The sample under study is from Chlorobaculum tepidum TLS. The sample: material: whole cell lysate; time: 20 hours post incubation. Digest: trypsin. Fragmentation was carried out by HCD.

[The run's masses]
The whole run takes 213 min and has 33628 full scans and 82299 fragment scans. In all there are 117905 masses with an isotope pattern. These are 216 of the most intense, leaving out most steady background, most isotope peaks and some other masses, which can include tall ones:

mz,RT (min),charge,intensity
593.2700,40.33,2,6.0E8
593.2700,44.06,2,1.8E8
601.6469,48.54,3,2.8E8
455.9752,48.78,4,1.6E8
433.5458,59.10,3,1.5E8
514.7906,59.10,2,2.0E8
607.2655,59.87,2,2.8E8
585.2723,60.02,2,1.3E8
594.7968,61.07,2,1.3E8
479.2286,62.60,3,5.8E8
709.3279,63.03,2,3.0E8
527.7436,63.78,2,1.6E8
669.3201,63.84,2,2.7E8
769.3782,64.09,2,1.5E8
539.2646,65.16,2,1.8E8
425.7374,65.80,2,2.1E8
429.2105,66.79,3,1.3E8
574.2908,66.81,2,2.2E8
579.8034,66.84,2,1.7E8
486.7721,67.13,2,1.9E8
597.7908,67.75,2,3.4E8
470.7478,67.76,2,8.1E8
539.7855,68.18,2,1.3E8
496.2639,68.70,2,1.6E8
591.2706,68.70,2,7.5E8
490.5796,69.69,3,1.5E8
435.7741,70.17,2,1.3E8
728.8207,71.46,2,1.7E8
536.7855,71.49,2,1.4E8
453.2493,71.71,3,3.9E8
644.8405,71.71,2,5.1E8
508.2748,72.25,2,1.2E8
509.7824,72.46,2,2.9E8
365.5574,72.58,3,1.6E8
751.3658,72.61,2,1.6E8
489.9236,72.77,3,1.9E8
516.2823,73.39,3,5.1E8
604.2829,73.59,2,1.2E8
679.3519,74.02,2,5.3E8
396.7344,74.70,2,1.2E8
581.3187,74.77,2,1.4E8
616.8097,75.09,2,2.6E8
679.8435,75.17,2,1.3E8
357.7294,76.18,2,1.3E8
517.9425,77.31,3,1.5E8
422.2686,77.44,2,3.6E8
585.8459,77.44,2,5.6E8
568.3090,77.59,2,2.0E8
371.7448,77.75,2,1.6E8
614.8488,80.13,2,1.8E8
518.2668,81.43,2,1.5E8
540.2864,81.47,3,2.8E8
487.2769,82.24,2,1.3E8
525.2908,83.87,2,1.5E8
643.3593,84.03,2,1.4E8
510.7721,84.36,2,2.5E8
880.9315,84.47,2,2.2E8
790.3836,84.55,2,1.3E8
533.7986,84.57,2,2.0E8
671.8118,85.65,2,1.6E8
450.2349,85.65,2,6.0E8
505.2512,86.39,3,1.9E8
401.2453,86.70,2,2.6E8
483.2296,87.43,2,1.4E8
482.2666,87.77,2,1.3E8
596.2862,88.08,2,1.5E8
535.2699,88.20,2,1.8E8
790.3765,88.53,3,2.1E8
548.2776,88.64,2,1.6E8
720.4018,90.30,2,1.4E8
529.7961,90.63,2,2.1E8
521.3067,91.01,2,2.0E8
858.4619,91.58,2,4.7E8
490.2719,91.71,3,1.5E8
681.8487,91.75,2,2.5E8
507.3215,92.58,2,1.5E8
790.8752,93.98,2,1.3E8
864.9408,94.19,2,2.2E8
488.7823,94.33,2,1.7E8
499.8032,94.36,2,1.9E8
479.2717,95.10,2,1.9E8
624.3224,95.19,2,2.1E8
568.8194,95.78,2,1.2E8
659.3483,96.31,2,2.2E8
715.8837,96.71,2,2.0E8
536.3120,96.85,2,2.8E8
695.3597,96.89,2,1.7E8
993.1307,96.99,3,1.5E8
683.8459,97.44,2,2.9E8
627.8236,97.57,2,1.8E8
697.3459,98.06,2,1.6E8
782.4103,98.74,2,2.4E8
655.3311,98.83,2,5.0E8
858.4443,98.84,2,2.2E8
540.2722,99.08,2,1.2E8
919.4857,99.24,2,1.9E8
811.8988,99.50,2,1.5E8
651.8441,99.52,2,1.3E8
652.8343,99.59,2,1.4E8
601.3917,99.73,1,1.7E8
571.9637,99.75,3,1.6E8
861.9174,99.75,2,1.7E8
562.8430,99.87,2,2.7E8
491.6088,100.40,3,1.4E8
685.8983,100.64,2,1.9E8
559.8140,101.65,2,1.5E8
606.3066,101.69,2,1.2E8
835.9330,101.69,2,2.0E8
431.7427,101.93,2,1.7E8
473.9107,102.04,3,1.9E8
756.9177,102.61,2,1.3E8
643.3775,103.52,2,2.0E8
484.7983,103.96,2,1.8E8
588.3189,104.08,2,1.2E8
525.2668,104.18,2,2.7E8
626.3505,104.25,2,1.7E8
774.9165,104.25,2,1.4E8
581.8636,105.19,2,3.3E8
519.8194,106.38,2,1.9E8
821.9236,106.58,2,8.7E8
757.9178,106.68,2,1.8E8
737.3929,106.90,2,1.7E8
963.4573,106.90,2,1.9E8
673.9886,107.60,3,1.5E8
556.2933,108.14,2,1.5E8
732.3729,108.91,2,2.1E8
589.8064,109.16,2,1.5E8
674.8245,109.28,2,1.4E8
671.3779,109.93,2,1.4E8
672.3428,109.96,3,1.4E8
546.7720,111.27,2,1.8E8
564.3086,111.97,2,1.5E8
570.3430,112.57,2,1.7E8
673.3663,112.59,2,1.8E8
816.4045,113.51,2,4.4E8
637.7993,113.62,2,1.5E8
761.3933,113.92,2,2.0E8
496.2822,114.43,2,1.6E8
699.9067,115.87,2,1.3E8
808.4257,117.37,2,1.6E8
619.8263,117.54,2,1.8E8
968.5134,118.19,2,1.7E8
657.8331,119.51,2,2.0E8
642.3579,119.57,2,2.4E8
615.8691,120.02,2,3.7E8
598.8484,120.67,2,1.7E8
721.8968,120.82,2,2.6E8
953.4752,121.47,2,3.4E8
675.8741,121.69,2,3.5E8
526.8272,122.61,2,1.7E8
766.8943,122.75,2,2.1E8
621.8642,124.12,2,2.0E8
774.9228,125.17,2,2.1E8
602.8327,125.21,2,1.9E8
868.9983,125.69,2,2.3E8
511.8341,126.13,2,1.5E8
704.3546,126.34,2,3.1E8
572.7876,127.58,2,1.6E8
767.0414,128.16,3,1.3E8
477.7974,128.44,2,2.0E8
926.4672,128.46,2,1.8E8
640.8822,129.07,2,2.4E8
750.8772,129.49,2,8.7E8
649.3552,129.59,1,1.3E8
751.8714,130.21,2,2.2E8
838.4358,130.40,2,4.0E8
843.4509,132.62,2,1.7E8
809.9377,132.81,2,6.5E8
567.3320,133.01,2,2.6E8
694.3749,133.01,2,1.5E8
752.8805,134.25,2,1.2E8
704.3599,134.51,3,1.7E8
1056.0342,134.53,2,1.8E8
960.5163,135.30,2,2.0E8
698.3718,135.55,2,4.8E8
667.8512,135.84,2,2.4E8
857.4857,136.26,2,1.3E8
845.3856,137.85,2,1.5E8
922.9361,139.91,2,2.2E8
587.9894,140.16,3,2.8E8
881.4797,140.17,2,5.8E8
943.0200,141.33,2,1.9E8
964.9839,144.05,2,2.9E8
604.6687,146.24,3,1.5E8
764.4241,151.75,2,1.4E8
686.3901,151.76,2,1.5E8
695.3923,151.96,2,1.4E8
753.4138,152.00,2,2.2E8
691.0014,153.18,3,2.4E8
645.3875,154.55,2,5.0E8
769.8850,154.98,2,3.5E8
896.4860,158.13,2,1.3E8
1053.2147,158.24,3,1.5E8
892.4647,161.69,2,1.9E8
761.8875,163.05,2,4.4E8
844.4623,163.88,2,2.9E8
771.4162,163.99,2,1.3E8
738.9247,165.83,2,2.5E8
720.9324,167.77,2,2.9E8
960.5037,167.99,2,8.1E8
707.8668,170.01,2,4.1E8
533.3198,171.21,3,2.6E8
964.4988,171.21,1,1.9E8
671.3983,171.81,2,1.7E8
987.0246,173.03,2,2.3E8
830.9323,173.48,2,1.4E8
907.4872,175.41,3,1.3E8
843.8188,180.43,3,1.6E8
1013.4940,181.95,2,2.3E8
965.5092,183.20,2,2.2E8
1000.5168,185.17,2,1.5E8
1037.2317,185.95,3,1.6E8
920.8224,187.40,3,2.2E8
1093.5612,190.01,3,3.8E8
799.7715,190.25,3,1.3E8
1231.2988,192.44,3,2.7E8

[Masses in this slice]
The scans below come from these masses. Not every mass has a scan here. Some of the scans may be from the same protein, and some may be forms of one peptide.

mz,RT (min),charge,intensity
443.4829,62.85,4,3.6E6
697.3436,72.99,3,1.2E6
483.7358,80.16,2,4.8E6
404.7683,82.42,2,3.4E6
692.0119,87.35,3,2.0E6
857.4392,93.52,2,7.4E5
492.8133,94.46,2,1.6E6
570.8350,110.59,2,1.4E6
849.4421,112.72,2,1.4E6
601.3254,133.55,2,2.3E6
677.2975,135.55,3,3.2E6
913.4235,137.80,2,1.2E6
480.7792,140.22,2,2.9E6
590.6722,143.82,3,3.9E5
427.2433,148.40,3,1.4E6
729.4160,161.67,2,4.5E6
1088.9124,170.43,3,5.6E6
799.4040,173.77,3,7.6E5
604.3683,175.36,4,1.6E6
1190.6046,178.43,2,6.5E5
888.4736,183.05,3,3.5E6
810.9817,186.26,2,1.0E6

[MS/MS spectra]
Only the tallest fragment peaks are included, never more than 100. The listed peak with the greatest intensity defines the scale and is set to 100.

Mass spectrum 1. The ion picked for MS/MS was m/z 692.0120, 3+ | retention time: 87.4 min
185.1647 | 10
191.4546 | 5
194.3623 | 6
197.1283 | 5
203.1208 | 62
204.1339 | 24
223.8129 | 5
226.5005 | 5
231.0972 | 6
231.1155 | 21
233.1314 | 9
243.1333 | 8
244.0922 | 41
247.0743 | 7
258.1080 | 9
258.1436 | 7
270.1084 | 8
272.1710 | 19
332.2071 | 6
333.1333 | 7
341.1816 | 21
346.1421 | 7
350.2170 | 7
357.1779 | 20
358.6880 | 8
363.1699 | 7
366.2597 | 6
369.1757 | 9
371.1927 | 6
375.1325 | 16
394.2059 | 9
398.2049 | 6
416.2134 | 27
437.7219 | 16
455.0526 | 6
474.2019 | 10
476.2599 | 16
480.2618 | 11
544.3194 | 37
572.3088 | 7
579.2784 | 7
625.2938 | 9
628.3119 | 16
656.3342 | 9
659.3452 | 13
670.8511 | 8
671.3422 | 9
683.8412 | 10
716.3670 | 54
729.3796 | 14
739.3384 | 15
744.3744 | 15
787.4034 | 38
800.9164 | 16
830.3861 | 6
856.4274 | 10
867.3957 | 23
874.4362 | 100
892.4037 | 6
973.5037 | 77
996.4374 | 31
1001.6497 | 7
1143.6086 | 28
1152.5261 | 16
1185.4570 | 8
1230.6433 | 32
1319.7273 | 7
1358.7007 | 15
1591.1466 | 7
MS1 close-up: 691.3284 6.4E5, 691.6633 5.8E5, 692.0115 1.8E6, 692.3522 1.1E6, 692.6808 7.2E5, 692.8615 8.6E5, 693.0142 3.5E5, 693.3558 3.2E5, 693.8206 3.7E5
Fragment annotation:
m/z 203.1208: a2
m/z 231.1155: b2
m/z 243.1333: LE internal
m/z 244.0922: DQ internal
m/z 247.0743: MD internal
m/z 258.1080: EQ internal
m/z 258.1436: SGI internal
m/z 272.1710: y2
m/z 346.1421: b3
m/z 357.1779: DQL internal
m/z 358.6880: y7^2
m/z 371.1927: QLE internal
m/z 375.1325: MDQ internal
m/z 394.2059: y8^2
m/z 437.7219: y9^2
m/z 474.2019: b4
m/z 544.3194: y5
m/z 572.3088: y12^2
m/z 659.3452: y6
m/z 670.8511: y14-H2O^2
m/z 671.3422: y14-NH3^2
m/z 716.3670: y7
m/z 744.3744: y15^2
m/z 787.4034: y8
m/z 800.9164: y16^2
m/z 856.4274: y9-H2O
m/z 874.4362: y9
m/z 973.5037: y10
m/z 1143.6086: y12
m/z 1230.6433: y13
m/z 1358.7007: y14
Candidate: VMDQLEQSGIVSAGDGSKPR (high)
From: DNA translocase FtsK (ftsK, Q8KBK0)

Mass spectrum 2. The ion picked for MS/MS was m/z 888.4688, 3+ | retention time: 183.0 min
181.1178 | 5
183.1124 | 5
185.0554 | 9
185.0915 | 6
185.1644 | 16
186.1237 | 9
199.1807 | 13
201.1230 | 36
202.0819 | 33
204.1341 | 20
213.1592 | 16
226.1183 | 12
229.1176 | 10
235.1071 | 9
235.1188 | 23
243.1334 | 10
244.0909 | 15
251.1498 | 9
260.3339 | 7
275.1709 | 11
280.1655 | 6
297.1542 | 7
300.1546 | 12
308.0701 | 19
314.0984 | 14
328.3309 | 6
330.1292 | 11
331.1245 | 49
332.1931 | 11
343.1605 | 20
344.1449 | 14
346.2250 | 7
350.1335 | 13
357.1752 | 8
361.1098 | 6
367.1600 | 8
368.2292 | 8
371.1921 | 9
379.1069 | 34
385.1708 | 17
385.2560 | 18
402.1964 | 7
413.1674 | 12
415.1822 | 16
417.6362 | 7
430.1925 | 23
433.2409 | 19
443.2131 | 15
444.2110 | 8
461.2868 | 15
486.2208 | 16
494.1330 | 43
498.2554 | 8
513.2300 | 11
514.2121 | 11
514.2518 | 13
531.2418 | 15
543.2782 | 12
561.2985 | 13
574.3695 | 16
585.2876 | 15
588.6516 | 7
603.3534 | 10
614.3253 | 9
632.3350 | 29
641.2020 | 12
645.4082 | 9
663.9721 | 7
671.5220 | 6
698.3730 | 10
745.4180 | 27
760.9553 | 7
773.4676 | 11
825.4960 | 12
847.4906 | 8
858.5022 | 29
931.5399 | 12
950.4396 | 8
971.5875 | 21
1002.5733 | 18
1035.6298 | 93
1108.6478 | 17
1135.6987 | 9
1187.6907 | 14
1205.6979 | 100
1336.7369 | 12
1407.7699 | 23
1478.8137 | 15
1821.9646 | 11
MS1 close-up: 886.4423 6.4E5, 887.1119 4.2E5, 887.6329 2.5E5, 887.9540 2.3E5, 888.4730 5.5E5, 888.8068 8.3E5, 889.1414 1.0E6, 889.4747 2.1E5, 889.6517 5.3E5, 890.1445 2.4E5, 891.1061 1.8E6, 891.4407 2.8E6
Fragment annotation:
m/z 183.1124: b2-H2O
m/z 186.1237: y2-H2O
m/z 201.1230: b2
m/z 204.1341: y2
m/z 275.1709: y3
m/z 300.1546: DLA internal
m/z 330.1292: VDD internal
m/z 331.1245: SNE internal
m/z 332.1931: y4
m/z 343.1605: NEV internal
m/z 344.1449: DDL internal
m/z 371.1921: DLAA internal
m/z 385.1708: b4-NH3
m/z 402.1964: b4
m/z 415.1822: DDLA internal
m/z 430.1925: SNEV internal
m/z 433.2409: y5
m/z 443.2131: IVDD internal
m/z 444.2110: ISNE internal
m/z 461.2868: PHLL internal
m/z 513.2300: b5-H2O
m/z 514.2121: b5-NH3
m/z 531.2418: b5
m/z 561.2985: y7
m/z 574.3695: PHLLI internal
m/z 603.3534: y13^2
m/z 614.3253: y8-H2O
m/z 632.3350: y8
m/z 645.4082: PHLLIA internal
m/z 745.4180: y9
m/z 858.5022: y10
m/z 971.5875: y11
m/z 1108.6478: y12
m/z 1187.6907: y13-H2O
m/z 1205.6979: y13
m/z 1336.7369: y14
m/z 1407.7699: y15
m/z 1478.8137: y16
m/z 1821.9646: y19
Candidate: SISNEVIVDDLAAMPHLLIAGATGAGK (fairly high)
From: DNA translocase FtsK (ftsK, Q8KBK0)

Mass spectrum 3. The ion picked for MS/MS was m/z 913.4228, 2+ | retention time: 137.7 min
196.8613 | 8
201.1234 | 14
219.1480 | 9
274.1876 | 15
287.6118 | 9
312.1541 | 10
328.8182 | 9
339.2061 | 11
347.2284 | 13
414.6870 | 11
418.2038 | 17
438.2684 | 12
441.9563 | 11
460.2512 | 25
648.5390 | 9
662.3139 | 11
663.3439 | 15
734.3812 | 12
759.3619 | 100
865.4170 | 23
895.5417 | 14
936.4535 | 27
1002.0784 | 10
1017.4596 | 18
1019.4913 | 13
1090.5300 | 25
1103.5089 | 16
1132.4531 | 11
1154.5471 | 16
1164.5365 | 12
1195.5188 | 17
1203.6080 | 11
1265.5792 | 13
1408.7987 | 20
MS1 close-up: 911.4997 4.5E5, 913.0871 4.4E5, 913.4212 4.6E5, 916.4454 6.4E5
Fragment annotation:
m/z 201.1234: b2
m/z 312.1541: b3-H2O
m/z 663.3439: y7
m/z 734.3812: y8
m/z 865.4170: y9
m/z 936.4535: y10
m/z 1019.4913: y11-CH4SO
m/z 1090.5300: y12-CH4SO
m/z 1154.5471: y12
Candidate: SLENDLAM[Oxidation]AMASSSGGIR (fairly high)
From: DNA translocase FtsK (ftsK, Q8KBK0)
Looks chimeric with: EGLSEVHPADFM[Oxidation]LVGTYDPSDGEVR (3+, m/z 912.76): y2 274.1876, y4 460.2512, y6 662.3139, y7 759.3619, y11 1195.5188

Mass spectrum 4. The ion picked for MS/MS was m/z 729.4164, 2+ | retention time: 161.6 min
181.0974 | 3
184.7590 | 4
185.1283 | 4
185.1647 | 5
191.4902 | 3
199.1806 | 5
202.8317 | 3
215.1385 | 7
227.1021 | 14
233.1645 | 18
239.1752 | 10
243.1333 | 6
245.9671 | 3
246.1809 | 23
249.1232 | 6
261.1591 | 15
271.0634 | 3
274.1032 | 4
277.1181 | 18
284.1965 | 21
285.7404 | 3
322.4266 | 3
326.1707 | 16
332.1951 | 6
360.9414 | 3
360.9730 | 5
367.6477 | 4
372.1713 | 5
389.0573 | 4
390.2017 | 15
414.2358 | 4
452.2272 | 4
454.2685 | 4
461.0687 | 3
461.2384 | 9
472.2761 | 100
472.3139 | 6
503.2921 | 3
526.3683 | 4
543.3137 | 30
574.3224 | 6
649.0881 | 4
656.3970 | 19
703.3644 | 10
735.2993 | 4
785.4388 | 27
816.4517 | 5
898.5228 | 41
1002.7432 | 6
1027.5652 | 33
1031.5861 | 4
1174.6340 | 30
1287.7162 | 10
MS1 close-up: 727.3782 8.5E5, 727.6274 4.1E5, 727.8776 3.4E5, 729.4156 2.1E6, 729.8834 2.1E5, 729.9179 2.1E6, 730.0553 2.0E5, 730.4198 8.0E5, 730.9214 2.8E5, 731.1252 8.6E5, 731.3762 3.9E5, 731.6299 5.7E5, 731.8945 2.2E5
Fragment annotation:
m/z 185.1283: AL internal
m/z 215.1385: EL-CO internal
m/z 227.1021: PE internal
m/z 233.1645: LF-CO internal
m/z 243.1333: EL internal
m/z 246.1809: y2
m/z 249.1232: FE-CO internal
m/z 261.1591: LF internal
m/z 277.1181: FE internal
m/z 284.1965: b3
m/z 326.1707: PEV internal
m/z 332.1951: ALF internal
m/z 390.2017: LFE internal
m/z 454.2685: y4-H2O
m/z 461.2384: ALFE internal
m/z 472.2761: y4
m/z 543.3137: y5
m/z 656.3970: y6
m/z 785.4388: y7
m/z 898.5228: y8
m/z 1027.5652: y9
m/z 1174.6340: y10
m/z 1287.7162: y11
Candidate: VALFELELAPEVK (high)
From: DNA translocase FtsK (ftsK, Q8KBK0)

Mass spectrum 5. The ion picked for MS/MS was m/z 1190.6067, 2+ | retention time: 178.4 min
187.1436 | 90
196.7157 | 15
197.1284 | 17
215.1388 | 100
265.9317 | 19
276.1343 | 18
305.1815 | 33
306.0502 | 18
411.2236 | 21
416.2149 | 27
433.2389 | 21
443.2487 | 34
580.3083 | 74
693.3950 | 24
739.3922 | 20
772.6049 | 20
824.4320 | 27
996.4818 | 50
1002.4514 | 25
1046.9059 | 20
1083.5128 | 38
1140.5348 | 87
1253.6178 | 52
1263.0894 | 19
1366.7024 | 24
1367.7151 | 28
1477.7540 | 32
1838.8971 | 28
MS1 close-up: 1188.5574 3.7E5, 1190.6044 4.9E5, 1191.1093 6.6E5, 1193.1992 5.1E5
Fragment annotation:
m/z 187.1436: a2
m/z 197.1284: b2-H2O
m/z 215.1388: b2
m/z 276.1343: FQ internal
m/z 305.1815: y3
m/z 416.2149: y4-NH3
m/z 433.2389: y4
m/z 443.2487: b4
m/z 580.3083: y5
m/z 693.3950: y6
m/z 739.3922: b8-H2O
m/z 824.4320: y7
m/z 996.4818: y9
m/z 1083.5128: y10
m/z 1140.5348: y11
m/z 1253.6178: y12
m/z 1366.7024: y13
m/z 1367.7151: b14-NH3
m/z 1838.8971: y18
Candidate: TILDVSGAEQLLGSGDMLFQSAK (high)
From: DNA translocase FtsK (ftsK, Q8KBK0)

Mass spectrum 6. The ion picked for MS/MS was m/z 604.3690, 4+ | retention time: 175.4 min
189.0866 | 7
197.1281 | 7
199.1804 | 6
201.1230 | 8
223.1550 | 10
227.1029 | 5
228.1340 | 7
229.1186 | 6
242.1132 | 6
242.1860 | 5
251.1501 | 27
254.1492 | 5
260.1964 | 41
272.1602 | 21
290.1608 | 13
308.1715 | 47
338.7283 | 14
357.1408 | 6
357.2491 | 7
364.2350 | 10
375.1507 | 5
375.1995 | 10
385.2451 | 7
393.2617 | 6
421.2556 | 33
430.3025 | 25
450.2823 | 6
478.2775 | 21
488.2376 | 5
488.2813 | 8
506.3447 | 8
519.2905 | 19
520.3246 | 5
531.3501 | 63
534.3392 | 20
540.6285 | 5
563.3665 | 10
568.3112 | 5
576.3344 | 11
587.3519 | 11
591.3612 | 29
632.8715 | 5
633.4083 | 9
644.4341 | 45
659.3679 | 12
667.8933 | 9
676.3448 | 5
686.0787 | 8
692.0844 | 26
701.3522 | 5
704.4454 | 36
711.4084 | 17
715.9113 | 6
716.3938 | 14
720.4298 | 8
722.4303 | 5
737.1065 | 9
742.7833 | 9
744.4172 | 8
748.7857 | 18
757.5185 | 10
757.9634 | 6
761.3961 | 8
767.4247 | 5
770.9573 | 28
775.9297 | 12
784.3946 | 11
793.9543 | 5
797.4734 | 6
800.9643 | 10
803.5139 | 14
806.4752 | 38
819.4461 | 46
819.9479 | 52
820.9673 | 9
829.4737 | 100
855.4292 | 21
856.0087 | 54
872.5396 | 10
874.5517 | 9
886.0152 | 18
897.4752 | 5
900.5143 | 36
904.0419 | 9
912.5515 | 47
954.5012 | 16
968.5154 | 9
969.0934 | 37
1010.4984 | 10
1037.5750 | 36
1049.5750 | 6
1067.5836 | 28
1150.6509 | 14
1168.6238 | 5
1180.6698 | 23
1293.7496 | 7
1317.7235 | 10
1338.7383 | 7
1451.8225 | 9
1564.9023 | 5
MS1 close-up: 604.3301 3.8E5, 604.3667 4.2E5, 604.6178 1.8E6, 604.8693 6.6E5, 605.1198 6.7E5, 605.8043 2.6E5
Fragment annotation:
m/z 201.1230: DI-CO internal
m/z 223.1550: IH-CO internal
m/z 228.1340: b3
m/z 229.1186: DI internal
m/z 242.1860: y2-H2O
m/z 251.1501: IH internal
m/z 254.1492: VAT-H2O internal
m/z 260.1964: y2
m/z 272.1602: VAT internal
m/z 308.1715: GIH internal
m/z 364.2350: IHL internal
m/z 385.2451: IVAT internal
m/z 421.2556: GIHL internal
m/z 430.3025: y4
m/z 450.2823: a5
m/z 478.2775: b5
m/z 531.3501: y5
m/z 563.3665: a6
m/z 591.3612: b6
m/z 644.4341: y6
m/z 692.0844: y19^3
m/z 704.4454: b7
m/z 720.4298: y13^2
m/z 722.4303: b14^2
m/z 748.7857: y21^3
m/z 757.5185: y7
m/z 770.9573: y14^2
m/z 797.4734: y15-H2O^2
m/z 803.5139: b8
m/z 806.4752: y15^2
m/z 820.9673: b16-NH3^2
m/z 829.4737: b16^2
m/z 856.0087: y16^2
m/z 872.5396: y8
m/z 874.5517: b9
m/z 886.0152: b17^2
m/z 904.0419: y17-NH3^2
m/z 912.5515: y17^2
m/z 969.0934: y18^2
Candidate: AVGIHLIVATQRPSVDIITGIIK (high)
From: DNA translocase FtsK (ftsK, Q8KBK0)
Looks chimeric with: ATSESALLHALEVIAER (3+, m/z 603.99): y3 375.1995, y4 488.2813, y5 587.3519, y6 716.3938, y8 900.5143, y9 1037.5750, y10 1150.6509

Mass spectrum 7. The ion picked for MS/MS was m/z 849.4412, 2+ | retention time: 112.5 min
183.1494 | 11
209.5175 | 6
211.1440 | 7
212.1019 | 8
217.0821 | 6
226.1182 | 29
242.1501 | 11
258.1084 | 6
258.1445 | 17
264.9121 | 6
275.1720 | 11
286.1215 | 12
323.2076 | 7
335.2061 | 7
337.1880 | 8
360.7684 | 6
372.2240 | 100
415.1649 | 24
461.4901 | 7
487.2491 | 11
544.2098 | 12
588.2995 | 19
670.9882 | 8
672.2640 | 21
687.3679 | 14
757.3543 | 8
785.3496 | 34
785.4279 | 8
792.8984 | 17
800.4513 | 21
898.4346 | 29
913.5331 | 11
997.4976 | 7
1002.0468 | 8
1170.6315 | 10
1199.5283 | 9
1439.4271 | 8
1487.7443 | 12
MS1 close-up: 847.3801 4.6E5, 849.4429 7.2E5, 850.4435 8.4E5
Fragment annotation:
m/z 183.1494: a2
m/z 211.1440: b2
m/z 217.0821: TD internal
m/z 226.1182: PQ internal
m/z 242.1501: QI internal
m/z 258.1084: EQ internal
m/z 258.1445: y2-NH3
m/z 275.1720: y2
m/z 286.1215: PGM internal
m/z 372.2240: y3
m/z 415.1649: PGME internal
m/z 487.2491: y4
m/z 544.2098: PGMEE internal
m/z 588.2995: y5
m/z 672.2640: PGMEEQ internal
m/z 687.3679: y6
m/z 757.3543: a7
m/z 785.3496: b7
m/z 792.8984: y14^2
m/z 800.4513: y7
m/z 898.4346: b8
m/z 913.5331: y8
m/z 1170.6315: y10
m/z 1487.7443: y13
Candidate: IPGMEEQIIVTDPQK (high)
From: DNA translocase FtsK (ftsK, Q8KBK0)

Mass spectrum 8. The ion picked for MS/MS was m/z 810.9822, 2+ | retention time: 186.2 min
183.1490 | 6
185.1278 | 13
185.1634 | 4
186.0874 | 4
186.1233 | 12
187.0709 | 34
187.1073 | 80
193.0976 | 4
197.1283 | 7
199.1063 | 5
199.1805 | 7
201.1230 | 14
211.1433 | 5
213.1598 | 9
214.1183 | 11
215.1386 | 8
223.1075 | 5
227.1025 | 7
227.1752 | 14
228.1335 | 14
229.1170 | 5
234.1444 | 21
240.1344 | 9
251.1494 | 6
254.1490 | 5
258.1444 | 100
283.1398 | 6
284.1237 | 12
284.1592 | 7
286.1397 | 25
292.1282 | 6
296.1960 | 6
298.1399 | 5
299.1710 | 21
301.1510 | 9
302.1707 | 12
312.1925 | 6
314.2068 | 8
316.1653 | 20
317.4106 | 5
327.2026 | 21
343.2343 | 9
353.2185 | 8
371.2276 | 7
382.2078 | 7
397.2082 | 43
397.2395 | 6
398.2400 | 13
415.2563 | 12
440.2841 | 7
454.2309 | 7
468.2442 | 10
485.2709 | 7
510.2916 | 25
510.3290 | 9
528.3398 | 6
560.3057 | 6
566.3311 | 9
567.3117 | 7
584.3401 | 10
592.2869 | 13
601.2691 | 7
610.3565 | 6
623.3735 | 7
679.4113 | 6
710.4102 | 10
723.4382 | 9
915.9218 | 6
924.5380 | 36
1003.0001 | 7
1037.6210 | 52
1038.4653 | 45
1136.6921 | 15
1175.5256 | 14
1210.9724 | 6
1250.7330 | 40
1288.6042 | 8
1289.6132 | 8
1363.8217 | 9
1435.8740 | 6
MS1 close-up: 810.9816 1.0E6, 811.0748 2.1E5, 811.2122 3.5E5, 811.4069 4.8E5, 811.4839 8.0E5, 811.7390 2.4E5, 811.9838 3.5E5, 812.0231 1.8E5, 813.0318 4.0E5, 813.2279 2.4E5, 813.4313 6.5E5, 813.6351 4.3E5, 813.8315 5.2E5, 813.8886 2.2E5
Fragment annotation:
m/z 185.1278: AI internal
m/z 185.1634: VL-CO internal
m/z 186.1233: NV-CO internal
m/z 187.1073: b2
m/z 197.1283: LT-H2O internal
m/z 199.1805: LL-CO internal
m/z 201.1230: SL internal
m/z 213.1598: VL internal
m/z 214.1183: NV internal
m/z 215.1386: LT internal
m/z 227.1752: LL internal
m/z 228.1335: IN internal
m/z 234.1444: y2
m/z 240.1344: b3-H2O
m/z 258.1444: b3
m/z 284.1592: LTS-H2O internal
m/z 296.1960: SLL-H2O internal
m/z 299.1710: AIN internal
m/z 302.1707: LTS internal
m/z 314.2068: SLL internal
m/z 327.2026: INV internal
m/z 343.2343: a4
m/z 353.2185: b4-H2O
m/z 371.2276: b4
m/z 397.2082: y3
m/z 398.2400: VAIN internal
m/z 415.2563: LLTS internal
m/z 440.2841: INVL internal
m/z 468.2442: b5-NH3
m/z 485.2709: b5
m/z 510.2916: y4
m/z 566.3311: b6-H2O
m/z 567.3117: b6-NH3
m/z 584.3401: b6
m/z 623.3735: y5
m/z 679.4113: b7-H2O
m/z 710.4102: y6
m/z 924.5380: y8
m/z 1037.6210: y9
m/z 1136.6921: y10
m/z 1250.7330: y11
m/z 1363.8217: y12
Candidate: SVAINVLLTSLLYSK (high)
From: DNA translocase FtsK (ftsK, Q8KBK0)
Looks chimeric with: GEVLPAFIDTVLHPFSDATMNR (3+, m/z 810.74): b2 187.0709, b3 286.1397, y5 592.2869, y9 1038.4653, y10 1175.5256, y11 1288.6042

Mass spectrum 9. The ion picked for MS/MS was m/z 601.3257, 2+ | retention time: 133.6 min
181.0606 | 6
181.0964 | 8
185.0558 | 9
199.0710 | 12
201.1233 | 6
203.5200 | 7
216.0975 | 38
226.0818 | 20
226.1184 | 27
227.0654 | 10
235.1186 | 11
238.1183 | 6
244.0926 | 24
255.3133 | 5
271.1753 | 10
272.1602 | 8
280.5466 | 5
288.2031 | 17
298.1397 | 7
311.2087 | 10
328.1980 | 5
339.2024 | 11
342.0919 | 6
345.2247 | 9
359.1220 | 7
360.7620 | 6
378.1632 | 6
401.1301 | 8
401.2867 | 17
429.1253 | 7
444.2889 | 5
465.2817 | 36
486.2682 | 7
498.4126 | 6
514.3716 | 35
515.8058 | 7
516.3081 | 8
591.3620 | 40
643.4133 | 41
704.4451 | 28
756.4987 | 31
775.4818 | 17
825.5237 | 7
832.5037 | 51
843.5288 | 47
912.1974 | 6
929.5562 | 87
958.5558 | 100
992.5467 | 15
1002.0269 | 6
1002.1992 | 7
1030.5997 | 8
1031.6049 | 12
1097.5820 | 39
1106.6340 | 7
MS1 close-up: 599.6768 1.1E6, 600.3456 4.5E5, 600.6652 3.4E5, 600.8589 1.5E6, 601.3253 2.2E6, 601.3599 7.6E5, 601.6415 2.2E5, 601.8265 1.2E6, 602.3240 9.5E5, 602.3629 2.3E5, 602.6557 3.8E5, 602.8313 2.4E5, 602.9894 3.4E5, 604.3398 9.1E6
Fragment annotation:
m/z 201.1233: SL internal
m/z 216.0975: a2
m/z 226.0818: b2-H2O
m/z 227.0654: b2-NH3
m/z 244.0926: b2
m/z 271.1753: y2-NH3
m/z 288.2031: y2
m/z 342.0919: b3-NH3
m/z 359.1220: b3
m/z 401.2867: y3
m/z 429.1253: b4-NH3
m/z 514.3716: y4
m/z 643.4133: y5
m/z 756.4987: y6
m/z 825.5237: y7-H2O
m/z 843.5288: y7
m/z 958.5558: y8
Candidate: NEDSLELLLR (high)
From: DNA translocase FtsK (ftsK, Q8KBK0)
Looks chimeric with: AVTPGALFVAVR (2+, m/z 600.86): b3 272.1602, y3 345.2247, y5 591.3620, y6 704.4451, y7 775.4818, y8 832.5037, y9 929.5562, y10 1030.5997

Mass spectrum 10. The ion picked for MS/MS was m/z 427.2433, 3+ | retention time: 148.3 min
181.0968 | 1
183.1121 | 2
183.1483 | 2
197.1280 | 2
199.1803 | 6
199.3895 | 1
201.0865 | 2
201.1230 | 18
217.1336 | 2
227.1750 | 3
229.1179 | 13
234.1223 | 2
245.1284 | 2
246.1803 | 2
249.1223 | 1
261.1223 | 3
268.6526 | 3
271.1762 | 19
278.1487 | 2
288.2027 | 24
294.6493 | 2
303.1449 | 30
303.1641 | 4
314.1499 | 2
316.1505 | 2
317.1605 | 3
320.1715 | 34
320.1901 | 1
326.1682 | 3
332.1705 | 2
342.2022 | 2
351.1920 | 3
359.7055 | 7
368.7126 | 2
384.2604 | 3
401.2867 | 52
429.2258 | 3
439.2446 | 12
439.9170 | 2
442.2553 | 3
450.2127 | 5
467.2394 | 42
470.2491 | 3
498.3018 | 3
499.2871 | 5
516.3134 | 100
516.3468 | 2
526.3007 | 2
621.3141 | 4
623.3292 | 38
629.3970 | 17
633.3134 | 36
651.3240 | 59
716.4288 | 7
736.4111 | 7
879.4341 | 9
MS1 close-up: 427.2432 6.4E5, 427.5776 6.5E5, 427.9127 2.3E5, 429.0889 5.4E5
Fragment annotation:
m/z 183.1121: SI-H2O internal
m/z 199.1803: LL-CO internal
m/z 201.1230: SI internal
m/z 217.1336: FP-CO internal
m/z 227.1750: LL internal
m/z 229.1179: ID internal
m/z 234.1223: b3^2
m/z 245.1284: FP internal
m/z 271.1762: y2-NH3
m/z 288.2027: y2
m/z 303.1449: b2-NH3
m/z 316.1505: SID internal
m/z 317.1605: b5-H2O^2
m/z 320.1715: b2
m/z 326.1682: b5^2
m/z 342.2022: IDL internal
m/z 384.2604: y3-NH3
m/z 401.2867: y3
m/z 439.2446: a3
m/z 450.2127: b3-NH3
m/z 467.2394: b3
m/z 498.3018: y4-H2O
m/z 499.2871: y4-NH3
m/z 516.3134: y4
m/z 623.3292: a5
m/z 629.3970: y5
m/z 633.3134: b5-H2O
m/z 651.3240: b5
m/z 716.4288: y6
m/z 879.4341: b7
Candidate: YRFPSIDLLR (high)
From: DNA translocase FtsK (ftsK, Q8KBK0)

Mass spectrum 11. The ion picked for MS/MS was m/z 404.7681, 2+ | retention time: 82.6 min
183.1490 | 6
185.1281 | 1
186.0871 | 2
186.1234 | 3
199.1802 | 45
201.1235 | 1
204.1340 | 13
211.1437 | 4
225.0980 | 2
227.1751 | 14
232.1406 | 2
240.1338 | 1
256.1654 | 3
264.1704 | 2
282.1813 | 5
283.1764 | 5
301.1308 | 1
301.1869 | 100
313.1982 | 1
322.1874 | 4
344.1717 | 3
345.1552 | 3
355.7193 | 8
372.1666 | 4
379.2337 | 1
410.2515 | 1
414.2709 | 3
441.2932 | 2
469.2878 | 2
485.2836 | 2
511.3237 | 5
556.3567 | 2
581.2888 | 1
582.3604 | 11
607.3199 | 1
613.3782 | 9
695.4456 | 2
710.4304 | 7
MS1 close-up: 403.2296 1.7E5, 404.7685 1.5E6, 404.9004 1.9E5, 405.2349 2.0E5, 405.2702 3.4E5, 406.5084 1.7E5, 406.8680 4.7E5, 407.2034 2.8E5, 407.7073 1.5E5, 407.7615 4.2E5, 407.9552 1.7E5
Fragment annotation:
m/z 183.1490: PI-CO internal
m/z 185.1281: IA internal
m/z 186.1234: y2-H2O
m/z 199.1802: a2
m/z 204.1340: y2
m/z 211.1437: PI internal
m/z 227.1751: b2
m/z 256.1654: y5^2
m/z 282.1813: IAP internal
m/z 283.1764: y3-H2O
m/z 301.1869: y3
m/z 379.2337: APIP internal
m/z 414.2709: y4
m/z 511.3237: y5
m/z 582.3604: y6
m/z 695.4456: y7
Candidate: IIAPIPGK (high)
From: DNA translocase FtsK (ftsK, Q8KBK0)

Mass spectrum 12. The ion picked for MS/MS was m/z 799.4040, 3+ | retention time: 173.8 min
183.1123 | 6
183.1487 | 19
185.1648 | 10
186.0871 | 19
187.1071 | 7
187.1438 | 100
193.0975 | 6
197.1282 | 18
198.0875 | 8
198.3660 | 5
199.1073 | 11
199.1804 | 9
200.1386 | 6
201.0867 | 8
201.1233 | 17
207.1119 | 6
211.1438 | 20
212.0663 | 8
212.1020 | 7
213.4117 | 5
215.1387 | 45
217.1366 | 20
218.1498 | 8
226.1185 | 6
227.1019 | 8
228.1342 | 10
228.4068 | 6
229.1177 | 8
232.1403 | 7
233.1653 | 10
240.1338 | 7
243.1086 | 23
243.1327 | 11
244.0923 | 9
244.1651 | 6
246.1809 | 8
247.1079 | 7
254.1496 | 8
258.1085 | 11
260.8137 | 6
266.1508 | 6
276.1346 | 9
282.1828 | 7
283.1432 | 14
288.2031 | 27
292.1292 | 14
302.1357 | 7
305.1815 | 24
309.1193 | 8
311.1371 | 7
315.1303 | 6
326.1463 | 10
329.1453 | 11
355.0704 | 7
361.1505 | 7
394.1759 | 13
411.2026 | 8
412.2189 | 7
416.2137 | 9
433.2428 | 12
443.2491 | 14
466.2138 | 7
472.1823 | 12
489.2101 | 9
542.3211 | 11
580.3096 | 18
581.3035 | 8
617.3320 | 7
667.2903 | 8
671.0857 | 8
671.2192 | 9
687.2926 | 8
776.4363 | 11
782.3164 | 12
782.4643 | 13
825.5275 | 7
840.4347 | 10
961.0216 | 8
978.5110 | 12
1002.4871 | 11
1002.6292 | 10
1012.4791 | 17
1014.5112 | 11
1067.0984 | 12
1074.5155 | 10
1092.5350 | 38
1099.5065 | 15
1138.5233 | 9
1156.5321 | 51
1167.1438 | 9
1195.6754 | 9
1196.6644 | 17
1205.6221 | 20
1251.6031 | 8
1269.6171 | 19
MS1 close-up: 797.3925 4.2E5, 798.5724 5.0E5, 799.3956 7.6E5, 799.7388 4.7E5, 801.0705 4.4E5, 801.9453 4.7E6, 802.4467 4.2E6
Compared with scan 5, the neutral mass is about 15.99 Da heavier. Shared peaks include that scan's b2, b4, y3, y4 and y5. Shifted by that mass: that scan's y7 to 840.4347, y9 to 1012.4791, y10 to 1099.5065, y11 to 1156.5321, y12 to 1269.6171.
Fragment annotation:
m/z 187.1438: a2
m/z 197.1282: b2-H2O
m/z 200.1386: y2-H2O
m/z 201.1233: y2-NH3
m/z 215.1387: b2
m/z 218.1498: y2
m/z 258.1085: GAE internal
m/z 302.1357: DVS internal
m/z 305.1815: y3
m/z 311.1371: AEQ-H2O internal
m/z 329.1453: AEQ internal
m/z 416.2137: y4-NH3
m/z 433.2428: y4
m/z 443.2491: b4
m/z 542.3211: b5
m/z 580.3096: y5
m/z 776.4363: y7-CH4SO
m/z 840.4347: y7
m/z 1012.4791: y9
m/z 1014.5112: b10
m/z 1092.5350: y11-CH4SO
m/z 1099.5065: y10
m/z 1138.5233: y11-H2O
m/z 1156.5321: y11
m/z 1205.6221: y12-CH4SO
m/z 1251.6031: y12-H2O
m/z 1269.6171: y12
Candidate: TILDVSGAEQLLGSGDM[Oxidation]LFQSAK (high)
From: DNA translocase FtsK (ftsK, Q8KBK0)

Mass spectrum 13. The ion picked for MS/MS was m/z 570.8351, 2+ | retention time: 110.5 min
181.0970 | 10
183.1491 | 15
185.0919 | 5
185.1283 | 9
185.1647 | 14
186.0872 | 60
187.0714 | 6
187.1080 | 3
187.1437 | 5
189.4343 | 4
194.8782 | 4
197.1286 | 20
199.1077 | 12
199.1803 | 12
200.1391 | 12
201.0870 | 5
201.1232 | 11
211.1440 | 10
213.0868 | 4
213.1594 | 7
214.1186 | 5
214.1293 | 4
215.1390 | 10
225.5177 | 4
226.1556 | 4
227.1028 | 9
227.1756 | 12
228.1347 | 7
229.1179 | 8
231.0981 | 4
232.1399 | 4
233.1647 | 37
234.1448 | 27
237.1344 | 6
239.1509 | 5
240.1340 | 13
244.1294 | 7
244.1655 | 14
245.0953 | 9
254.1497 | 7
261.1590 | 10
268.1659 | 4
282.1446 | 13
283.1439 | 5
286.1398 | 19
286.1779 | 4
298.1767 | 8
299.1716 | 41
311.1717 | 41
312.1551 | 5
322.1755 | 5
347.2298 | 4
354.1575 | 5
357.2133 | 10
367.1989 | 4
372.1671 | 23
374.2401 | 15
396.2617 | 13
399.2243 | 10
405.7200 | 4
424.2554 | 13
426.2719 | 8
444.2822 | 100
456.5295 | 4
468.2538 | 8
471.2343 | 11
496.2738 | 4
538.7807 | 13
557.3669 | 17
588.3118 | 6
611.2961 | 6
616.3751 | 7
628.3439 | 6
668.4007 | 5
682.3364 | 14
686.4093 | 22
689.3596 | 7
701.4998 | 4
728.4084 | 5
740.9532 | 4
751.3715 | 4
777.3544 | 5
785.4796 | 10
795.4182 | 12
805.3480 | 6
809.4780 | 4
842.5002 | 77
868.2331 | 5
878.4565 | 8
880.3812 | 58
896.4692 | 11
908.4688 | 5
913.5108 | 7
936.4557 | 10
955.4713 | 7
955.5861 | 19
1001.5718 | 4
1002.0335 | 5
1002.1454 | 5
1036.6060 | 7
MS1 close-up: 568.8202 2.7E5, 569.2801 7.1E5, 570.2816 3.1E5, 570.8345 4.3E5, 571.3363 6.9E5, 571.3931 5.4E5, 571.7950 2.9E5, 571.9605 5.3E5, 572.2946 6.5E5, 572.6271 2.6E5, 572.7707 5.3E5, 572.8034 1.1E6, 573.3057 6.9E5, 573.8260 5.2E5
Fragment annotation:
m/z 186.0872: b2
m/z 234.1448: y2
m/z 282.1446: b3-NH3
m/z 286.1398: GVE internal
m/z 298.1767: PIS internal
m/z 299.1716: b3
m/z 347.2298: y3
m/z 399.2243: IGVE internal
m/z 426.2719: y4-H2O
m/z 444.2822: y4
m/z 557.3669: y5
m/z 668.4007: y6-H2O
m/z 686.4093: y6
m/z 785.4796: y7
m/z 842.5002: y8
m/z 955.5861: y9
Candidate: NAIGVEIPISK (high)
From: DNA translocase FtsK (ftsK, Q8KBK0)

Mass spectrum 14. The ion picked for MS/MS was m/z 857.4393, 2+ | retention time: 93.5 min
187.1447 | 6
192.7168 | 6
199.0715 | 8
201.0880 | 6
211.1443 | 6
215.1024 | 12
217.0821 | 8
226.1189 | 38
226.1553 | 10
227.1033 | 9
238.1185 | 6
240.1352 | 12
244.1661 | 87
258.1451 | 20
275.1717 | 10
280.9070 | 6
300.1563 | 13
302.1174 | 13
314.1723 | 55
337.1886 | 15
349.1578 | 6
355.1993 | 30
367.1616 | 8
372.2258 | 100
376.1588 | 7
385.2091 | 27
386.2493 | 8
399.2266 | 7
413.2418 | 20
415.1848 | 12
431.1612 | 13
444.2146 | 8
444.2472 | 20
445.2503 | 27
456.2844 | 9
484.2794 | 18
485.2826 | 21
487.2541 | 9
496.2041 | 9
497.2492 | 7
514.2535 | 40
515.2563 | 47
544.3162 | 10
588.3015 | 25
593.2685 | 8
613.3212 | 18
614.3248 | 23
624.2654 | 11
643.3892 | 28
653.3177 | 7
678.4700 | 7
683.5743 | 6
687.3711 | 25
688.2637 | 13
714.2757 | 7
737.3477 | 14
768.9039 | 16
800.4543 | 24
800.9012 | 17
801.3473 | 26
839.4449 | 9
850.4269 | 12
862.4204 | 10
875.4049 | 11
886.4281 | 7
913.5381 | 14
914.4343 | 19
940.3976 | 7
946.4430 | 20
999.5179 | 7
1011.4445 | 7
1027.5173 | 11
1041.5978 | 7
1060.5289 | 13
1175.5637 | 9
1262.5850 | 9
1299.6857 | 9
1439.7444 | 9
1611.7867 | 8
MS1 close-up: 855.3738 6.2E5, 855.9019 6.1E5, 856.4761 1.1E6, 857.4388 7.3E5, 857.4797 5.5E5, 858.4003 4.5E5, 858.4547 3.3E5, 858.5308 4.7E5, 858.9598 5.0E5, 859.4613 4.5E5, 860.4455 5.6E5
Relative to scan 7, the neutral mass is about 16.00 Da heavier. Recurring here: scan 7's b2, y2, y3, y4, y5, y6, y7 and y8. Shifted by that mass, divided by the ion's charge: that scan's b7 to 801.3473, b8 to 914.4343, y14^2 to 800.9012.
Fragment annotation:
m/z 211.1443: b2
m/z 258.1451: y2-NH3
m/z 275.1717: y2
m/z 302.1174: PGM[Oxidation] internal
m/z 355.1993: y3-NH3
m/z 372.2258: y3
m/z 431.1612: PGM[Oxidation]E internal
m/z 484.2794: EQII internal
m/z 487.2541: y4
m/z 588.3015: y5
m/z 687.3711: y6
m/z 688.2637: PGM[Oxidation]EEQ internal
m/z 737.3477: b7-CH4SO
m/z 768.9039: y14-CH4SO^2
m/z 800.4543: y7
m/z 800.9012: y14^2
m/z 801.3473: b7
m/z 913.5381: y8
m/z 914.4343: b8
m/z 999.5179: a9
m/z 1027.5173: b9
m/z 1041.5978: y9
m/z 1299.6857: y11
m/z 1439.7444: y13-CH4SO
Candidate: IPGM[Oxidation]EEQIIVTDPQK (high)
From: DNA translocase FtsK (ftsK, Q8KBK0)

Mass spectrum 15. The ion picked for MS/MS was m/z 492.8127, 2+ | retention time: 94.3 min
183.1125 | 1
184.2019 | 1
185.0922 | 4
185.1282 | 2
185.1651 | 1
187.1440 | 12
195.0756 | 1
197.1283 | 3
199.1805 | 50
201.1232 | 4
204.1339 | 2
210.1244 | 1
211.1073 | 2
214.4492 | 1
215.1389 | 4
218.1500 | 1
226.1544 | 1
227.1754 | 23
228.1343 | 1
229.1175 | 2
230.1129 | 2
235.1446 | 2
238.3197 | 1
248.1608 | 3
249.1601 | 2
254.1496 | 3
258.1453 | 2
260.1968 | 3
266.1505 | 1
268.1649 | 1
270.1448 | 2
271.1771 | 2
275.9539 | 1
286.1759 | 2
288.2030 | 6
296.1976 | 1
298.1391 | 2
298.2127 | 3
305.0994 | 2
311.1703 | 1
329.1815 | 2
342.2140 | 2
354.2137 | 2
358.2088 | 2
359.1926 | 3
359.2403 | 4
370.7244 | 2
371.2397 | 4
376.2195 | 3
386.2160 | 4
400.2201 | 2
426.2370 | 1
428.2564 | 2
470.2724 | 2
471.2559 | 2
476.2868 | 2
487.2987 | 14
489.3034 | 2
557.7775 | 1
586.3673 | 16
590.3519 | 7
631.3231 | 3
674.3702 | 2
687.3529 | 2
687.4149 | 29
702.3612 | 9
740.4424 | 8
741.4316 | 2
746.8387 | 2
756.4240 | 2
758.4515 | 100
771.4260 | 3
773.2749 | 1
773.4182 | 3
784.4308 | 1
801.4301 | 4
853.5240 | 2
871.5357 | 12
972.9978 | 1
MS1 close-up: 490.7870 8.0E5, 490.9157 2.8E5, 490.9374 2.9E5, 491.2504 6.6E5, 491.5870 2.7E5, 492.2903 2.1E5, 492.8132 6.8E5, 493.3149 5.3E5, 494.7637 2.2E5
Fragment annotation:
m/z 183.1125: TV-H2O internal
m/z 185.1282: LA internal
m/z 199.1805: a2
m/z 201.1232: TV internal
m/z 227.1754: b2
m/z 228.1343: VQ internal
m/z 268.1649: LAT-H2O internal
m/z 271.1771: y2-NH3
m/z 286.1759: LAT internal
m/z 288.2030: y2
m/z 298.2127: b3
m/z 311.1703: TVQ-H2O internal
m/z 329.1815: TVQ internal
m/z 342.2140: y3-NH3
m/z 359.2403: y3
m/z 370.7244: y7-H2O^2
m/z 400.2201: ATVQ internal
m/z 470.2724: y4-NH3
m/z 487.2987: y4
m/z 586.3673: y5
m/z 687.4149: y6
m/z 740.4424: y7-H2O
m/z 741.4316: y7-NH3
m/z 758.4515: y7
m/z 853.5240: y8-H2O
m/z 871.5357: y8
Candidate: LLATVQAIR (high)
From: DNA translocase FtsK (ftsK, Q8KBK0)

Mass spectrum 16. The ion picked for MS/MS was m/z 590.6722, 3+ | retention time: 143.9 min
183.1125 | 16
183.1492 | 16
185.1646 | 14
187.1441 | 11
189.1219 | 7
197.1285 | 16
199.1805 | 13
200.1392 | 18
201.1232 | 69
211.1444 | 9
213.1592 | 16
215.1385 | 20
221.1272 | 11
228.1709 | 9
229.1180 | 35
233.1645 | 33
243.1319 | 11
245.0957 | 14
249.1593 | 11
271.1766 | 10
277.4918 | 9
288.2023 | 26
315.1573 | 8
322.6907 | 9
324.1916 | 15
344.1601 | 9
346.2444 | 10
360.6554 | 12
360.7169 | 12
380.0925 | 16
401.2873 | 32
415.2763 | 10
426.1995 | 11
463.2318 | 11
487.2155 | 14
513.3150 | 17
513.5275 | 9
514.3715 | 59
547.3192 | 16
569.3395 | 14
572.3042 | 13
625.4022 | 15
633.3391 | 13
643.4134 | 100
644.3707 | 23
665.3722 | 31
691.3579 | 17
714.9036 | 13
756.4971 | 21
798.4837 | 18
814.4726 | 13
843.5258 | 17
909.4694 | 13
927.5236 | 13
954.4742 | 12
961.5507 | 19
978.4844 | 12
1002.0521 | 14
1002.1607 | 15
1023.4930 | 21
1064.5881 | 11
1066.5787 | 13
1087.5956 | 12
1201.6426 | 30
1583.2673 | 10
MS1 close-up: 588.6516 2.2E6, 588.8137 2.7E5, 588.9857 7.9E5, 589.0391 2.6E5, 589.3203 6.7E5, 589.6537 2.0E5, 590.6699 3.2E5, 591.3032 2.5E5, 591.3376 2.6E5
Relative to scan 9, the neutral mass is about 568.36 Da heavier. Recurring here: scan 9's y2, y3, y4, y5, y6 and y7.
Fragment annotation:
m/z 185.1646: VL-CO internal
m/z 201.1232: a2
m/z 213.1592: VL internal
m/z 215.1385: LE-CO internal
m/z 228.1709: VK internal
m/z 229.1180: b2
m/z 243.1319: LE internal
m/z 271.1766: y2-NH3
m/z 288.2023: y2
m/z 324.1916: b3-H2O
m/z 401.2873: y3
m/z 487.2155: KNED internal
m/z 514.3715: y4
m/z 625.4022: y5-H2O
m/z 643.4134: y5
m/z 665.3722: y11^2
m/z 714.9036: y12^2
m/z 756.4971: y6
m/z 843.5258: y7
m/z 909.4694: b8-H2O
m/z 1087.5956: y9
m/z 1201.6426: y10
Candidate: EVLVKNEDSLELLLR (high)
From: DNA translocase FtsK (ftsK, Q8KBK0)
Looks chimeric with: FLPYWHETIAPQIR (3+, m/z 590.98): y4 513.3150, y7 798.4837, y8 927.5236, y9 1064.5881

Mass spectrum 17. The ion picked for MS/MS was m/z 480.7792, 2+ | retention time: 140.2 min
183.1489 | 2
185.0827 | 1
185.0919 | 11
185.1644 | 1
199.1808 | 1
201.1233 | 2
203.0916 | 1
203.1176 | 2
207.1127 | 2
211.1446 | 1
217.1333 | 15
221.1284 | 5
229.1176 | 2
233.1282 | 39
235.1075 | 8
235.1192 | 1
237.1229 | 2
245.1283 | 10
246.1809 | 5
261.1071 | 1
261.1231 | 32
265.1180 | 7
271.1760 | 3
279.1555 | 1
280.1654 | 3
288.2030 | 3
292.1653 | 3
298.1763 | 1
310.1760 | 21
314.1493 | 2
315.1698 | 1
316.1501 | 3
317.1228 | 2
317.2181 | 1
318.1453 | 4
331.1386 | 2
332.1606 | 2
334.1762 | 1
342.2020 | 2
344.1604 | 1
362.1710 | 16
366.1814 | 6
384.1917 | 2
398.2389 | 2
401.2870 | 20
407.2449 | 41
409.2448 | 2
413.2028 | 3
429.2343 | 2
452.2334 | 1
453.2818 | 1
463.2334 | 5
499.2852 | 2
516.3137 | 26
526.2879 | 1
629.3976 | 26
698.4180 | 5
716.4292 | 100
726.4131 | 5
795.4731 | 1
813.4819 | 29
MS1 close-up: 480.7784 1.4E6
Against scan 10, this peptide measures about 319.16 Da lighter. Recurring here: scan 10's y2, y3, y4, y5 and y6. Shifted by that mass: that scan's b5 to 332.1606 (b3 here).
Fragment annotation:
m/z 185.0919: PS internal
m/z 201.1233: SI internal
m/z 217.1333: a2
m/z 229.1176: ID internal
m/z 245.1283: b2
m/z 271.1760: y2-NH3
m/z 280.1654: PSI-H2O internal
m/z 288.2030: y2
m/z 298.1763: PSI internal
m/z 314.1493: b3-H2O
m/z 316.1501: SID internal
m/z 332.1606: b3
m/z 342.2020: IDL internal
m/z 398.2389: y7-H2O^2
m/z 401.2870: y3
m/z 407.2449: y7^2
m/z 413.2028: PSID internal
m/z 429.2343: SIDL internal
m/z 499.2852: y4-NH3
m/z 516.3137: y4
m/z 526.2879: PSIDL internal
m/z 629.3976: y5
m/z 698.4180: y6-H2O
m/z 716.4292: y6
m/z 795.4731: y7-H2O
m/z 813.4819: y7
Candidate: FPSIDLLR (high)
From: DNA translocase FtsK (ftsK, Q8KBK0)

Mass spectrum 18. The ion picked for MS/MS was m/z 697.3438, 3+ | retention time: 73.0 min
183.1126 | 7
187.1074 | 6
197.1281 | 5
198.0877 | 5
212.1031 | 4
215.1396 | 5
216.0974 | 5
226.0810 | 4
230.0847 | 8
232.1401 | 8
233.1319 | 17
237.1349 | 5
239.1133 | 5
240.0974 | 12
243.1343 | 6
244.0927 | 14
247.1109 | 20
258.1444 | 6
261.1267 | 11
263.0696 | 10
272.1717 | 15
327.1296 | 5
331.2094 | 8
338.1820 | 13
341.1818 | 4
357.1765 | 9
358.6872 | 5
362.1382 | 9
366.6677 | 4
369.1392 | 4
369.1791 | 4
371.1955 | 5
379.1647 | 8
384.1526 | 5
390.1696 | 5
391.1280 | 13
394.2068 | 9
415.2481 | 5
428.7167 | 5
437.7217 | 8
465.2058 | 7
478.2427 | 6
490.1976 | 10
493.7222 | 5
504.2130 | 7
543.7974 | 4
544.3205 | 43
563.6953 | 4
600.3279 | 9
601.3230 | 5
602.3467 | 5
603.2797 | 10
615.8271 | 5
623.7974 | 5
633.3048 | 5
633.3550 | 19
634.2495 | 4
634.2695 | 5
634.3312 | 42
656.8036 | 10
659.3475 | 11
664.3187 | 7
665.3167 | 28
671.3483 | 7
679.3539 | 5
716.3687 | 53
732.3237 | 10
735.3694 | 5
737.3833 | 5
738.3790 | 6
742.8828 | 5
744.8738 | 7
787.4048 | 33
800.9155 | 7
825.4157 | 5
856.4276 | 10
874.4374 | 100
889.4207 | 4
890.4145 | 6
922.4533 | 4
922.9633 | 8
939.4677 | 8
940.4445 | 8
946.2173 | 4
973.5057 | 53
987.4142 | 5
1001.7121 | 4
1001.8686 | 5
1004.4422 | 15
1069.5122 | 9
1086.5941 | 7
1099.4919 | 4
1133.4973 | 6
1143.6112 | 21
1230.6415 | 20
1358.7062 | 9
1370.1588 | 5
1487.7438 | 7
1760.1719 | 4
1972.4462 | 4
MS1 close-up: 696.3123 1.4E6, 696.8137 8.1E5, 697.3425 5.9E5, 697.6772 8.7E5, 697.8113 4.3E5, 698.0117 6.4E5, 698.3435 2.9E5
Compared with scan 1, this peptide measures about 16.00 Da heavier. Recurring here: that scan's y8^2, y9, y9^2, y10, y12, y13, y14 and y16^2. Shifted by that mass: that scan's b2 to 247.1109, b3 to 362.1382, b4 to 490.1976.
Fragment annotation:
m/z 183.1126: b2-CH4SO
m/z 187.1074: VS internal
m/z 198.0877: QS-H2O internal
m/z 215.1396: LE-CO internal
m/z 216.0974: QS internal
m/z 243.1343: LE internal
m/z 244.0927: DQ internal
m/z 247.1109: b2
m/z 258.1444: SGI internal
m/z 263.0696: M[Oxidation]D internal
m/z 272.1717: y2
m/z 357.1765: DQL internal
m/z 358.6872: y7^2
m/z 362.1382: b3
m/z 371.1955: QLE internal
m/z 391.1280: M[Oxidation]DQ internal
m/z 394.2068: y8^2
m/z 428.7167: y9-H2O^2
m/z 437.7217: y9^2
m/z 490.1976: b4
m/z 543.7974: y11^2
m/z 544.3205: y5
m/z 603.2797: b5
m/z 615.8271: y13^2
m/z 659.3475: y6
m/z 716.3687: y7
m/z 732.3237: b6
m/z 735.3694: y15-H2O^2
m/z 787.4048: y8
m/z 800.9155: y16^2
m/z 856.4276: y9-H2O
m/z 874.4374: y9
m/z 922.4533: y18^2
m/z 922.9633: y18^2 iso1
m/z 973.5057: y10
m/z 987.4142: b9-NH3
m/z 1004.4422: b9
m/z 1086.5941: y11
m/z 1143.6112: y12
m/z 1230.6415: y13
m/z 1358.7062: y14
m/z 1487.7438: y15
Candidate: VM[Oxidation]DQLEQSGIVSAGDGSKPR (high)
From: DNA translocase FtsK (ftsK, Q8KBK0)
Looks chimeric with: M[Oxidation]LENSHWM[Oxidation]VGR (2+, m/z 696.31): y2 232.1401, b2 261.1267, y3 331.2094, b3 390.1696, y4 478.2427, b4 504.2130, y5 664.3187

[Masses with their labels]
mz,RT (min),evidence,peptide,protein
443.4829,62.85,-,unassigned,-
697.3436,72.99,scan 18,VM[Oxidation]DQLEQSGIVSAGDGSKPR,ftsK
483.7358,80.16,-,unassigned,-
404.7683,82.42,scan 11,IIAPIPGK,ftsK
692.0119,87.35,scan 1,VMDQLEQSGIVSAGDGSKPR,ftsK
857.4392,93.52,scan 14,IPGM[Oxidation]EEQIIVTDPQK,ftsK
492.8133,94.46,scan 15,LLATVQAIR,ftsK
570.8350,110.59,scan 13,NAIGVEIPISK,ftsK
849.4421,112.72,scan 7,IPGMEEQIIVTDPQK,ftsK
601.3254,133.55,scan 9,NEDSLELLLR,ftsK
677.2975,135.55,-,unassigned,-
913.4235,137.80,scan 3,SLENDLAM[Oxidation]AMASSSGGIR,ftsK
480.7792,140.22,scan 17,FPSIDLLR,ftsK
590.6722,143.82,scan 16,EVLVKNEDSLELLLR,ftsK
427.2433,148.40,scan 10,YRFPSIDLLR,ftsK
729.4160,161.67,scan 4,VALFELELAPEVK,ftsK
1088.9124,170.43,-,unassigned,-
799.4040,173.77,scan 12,TILDVSGAEQLLGSGDM[Oxidation]LFQSAK,ftsK
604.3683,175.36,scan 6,AVGIHLIVATQRPSVDIITGIIK,ftsK
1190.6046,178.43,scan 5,TILDVSGAEQLLGSGDMLFQSAK,ftsK
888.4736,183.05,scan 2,SISNEVIVDDLAAMPHLLIAGATGAGK,ftsK
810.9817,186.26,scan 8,SVAINVLLTSLLYSK,ftsK

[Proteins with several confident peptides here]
- Scans 1, 2, 3, 4, 5, 6, 7, 8, 9, 10, 11, 12, 13, 14, 15, 16, 17 and 18: 15 peptides of DNA translocase FtsK (ftsK, Q8KBK0). These scans cover residues 173-181, 316-325, 368-380, 386-422, 451-492, 523-537, 610-632, 651-673 and 767-801 of its 804 residues.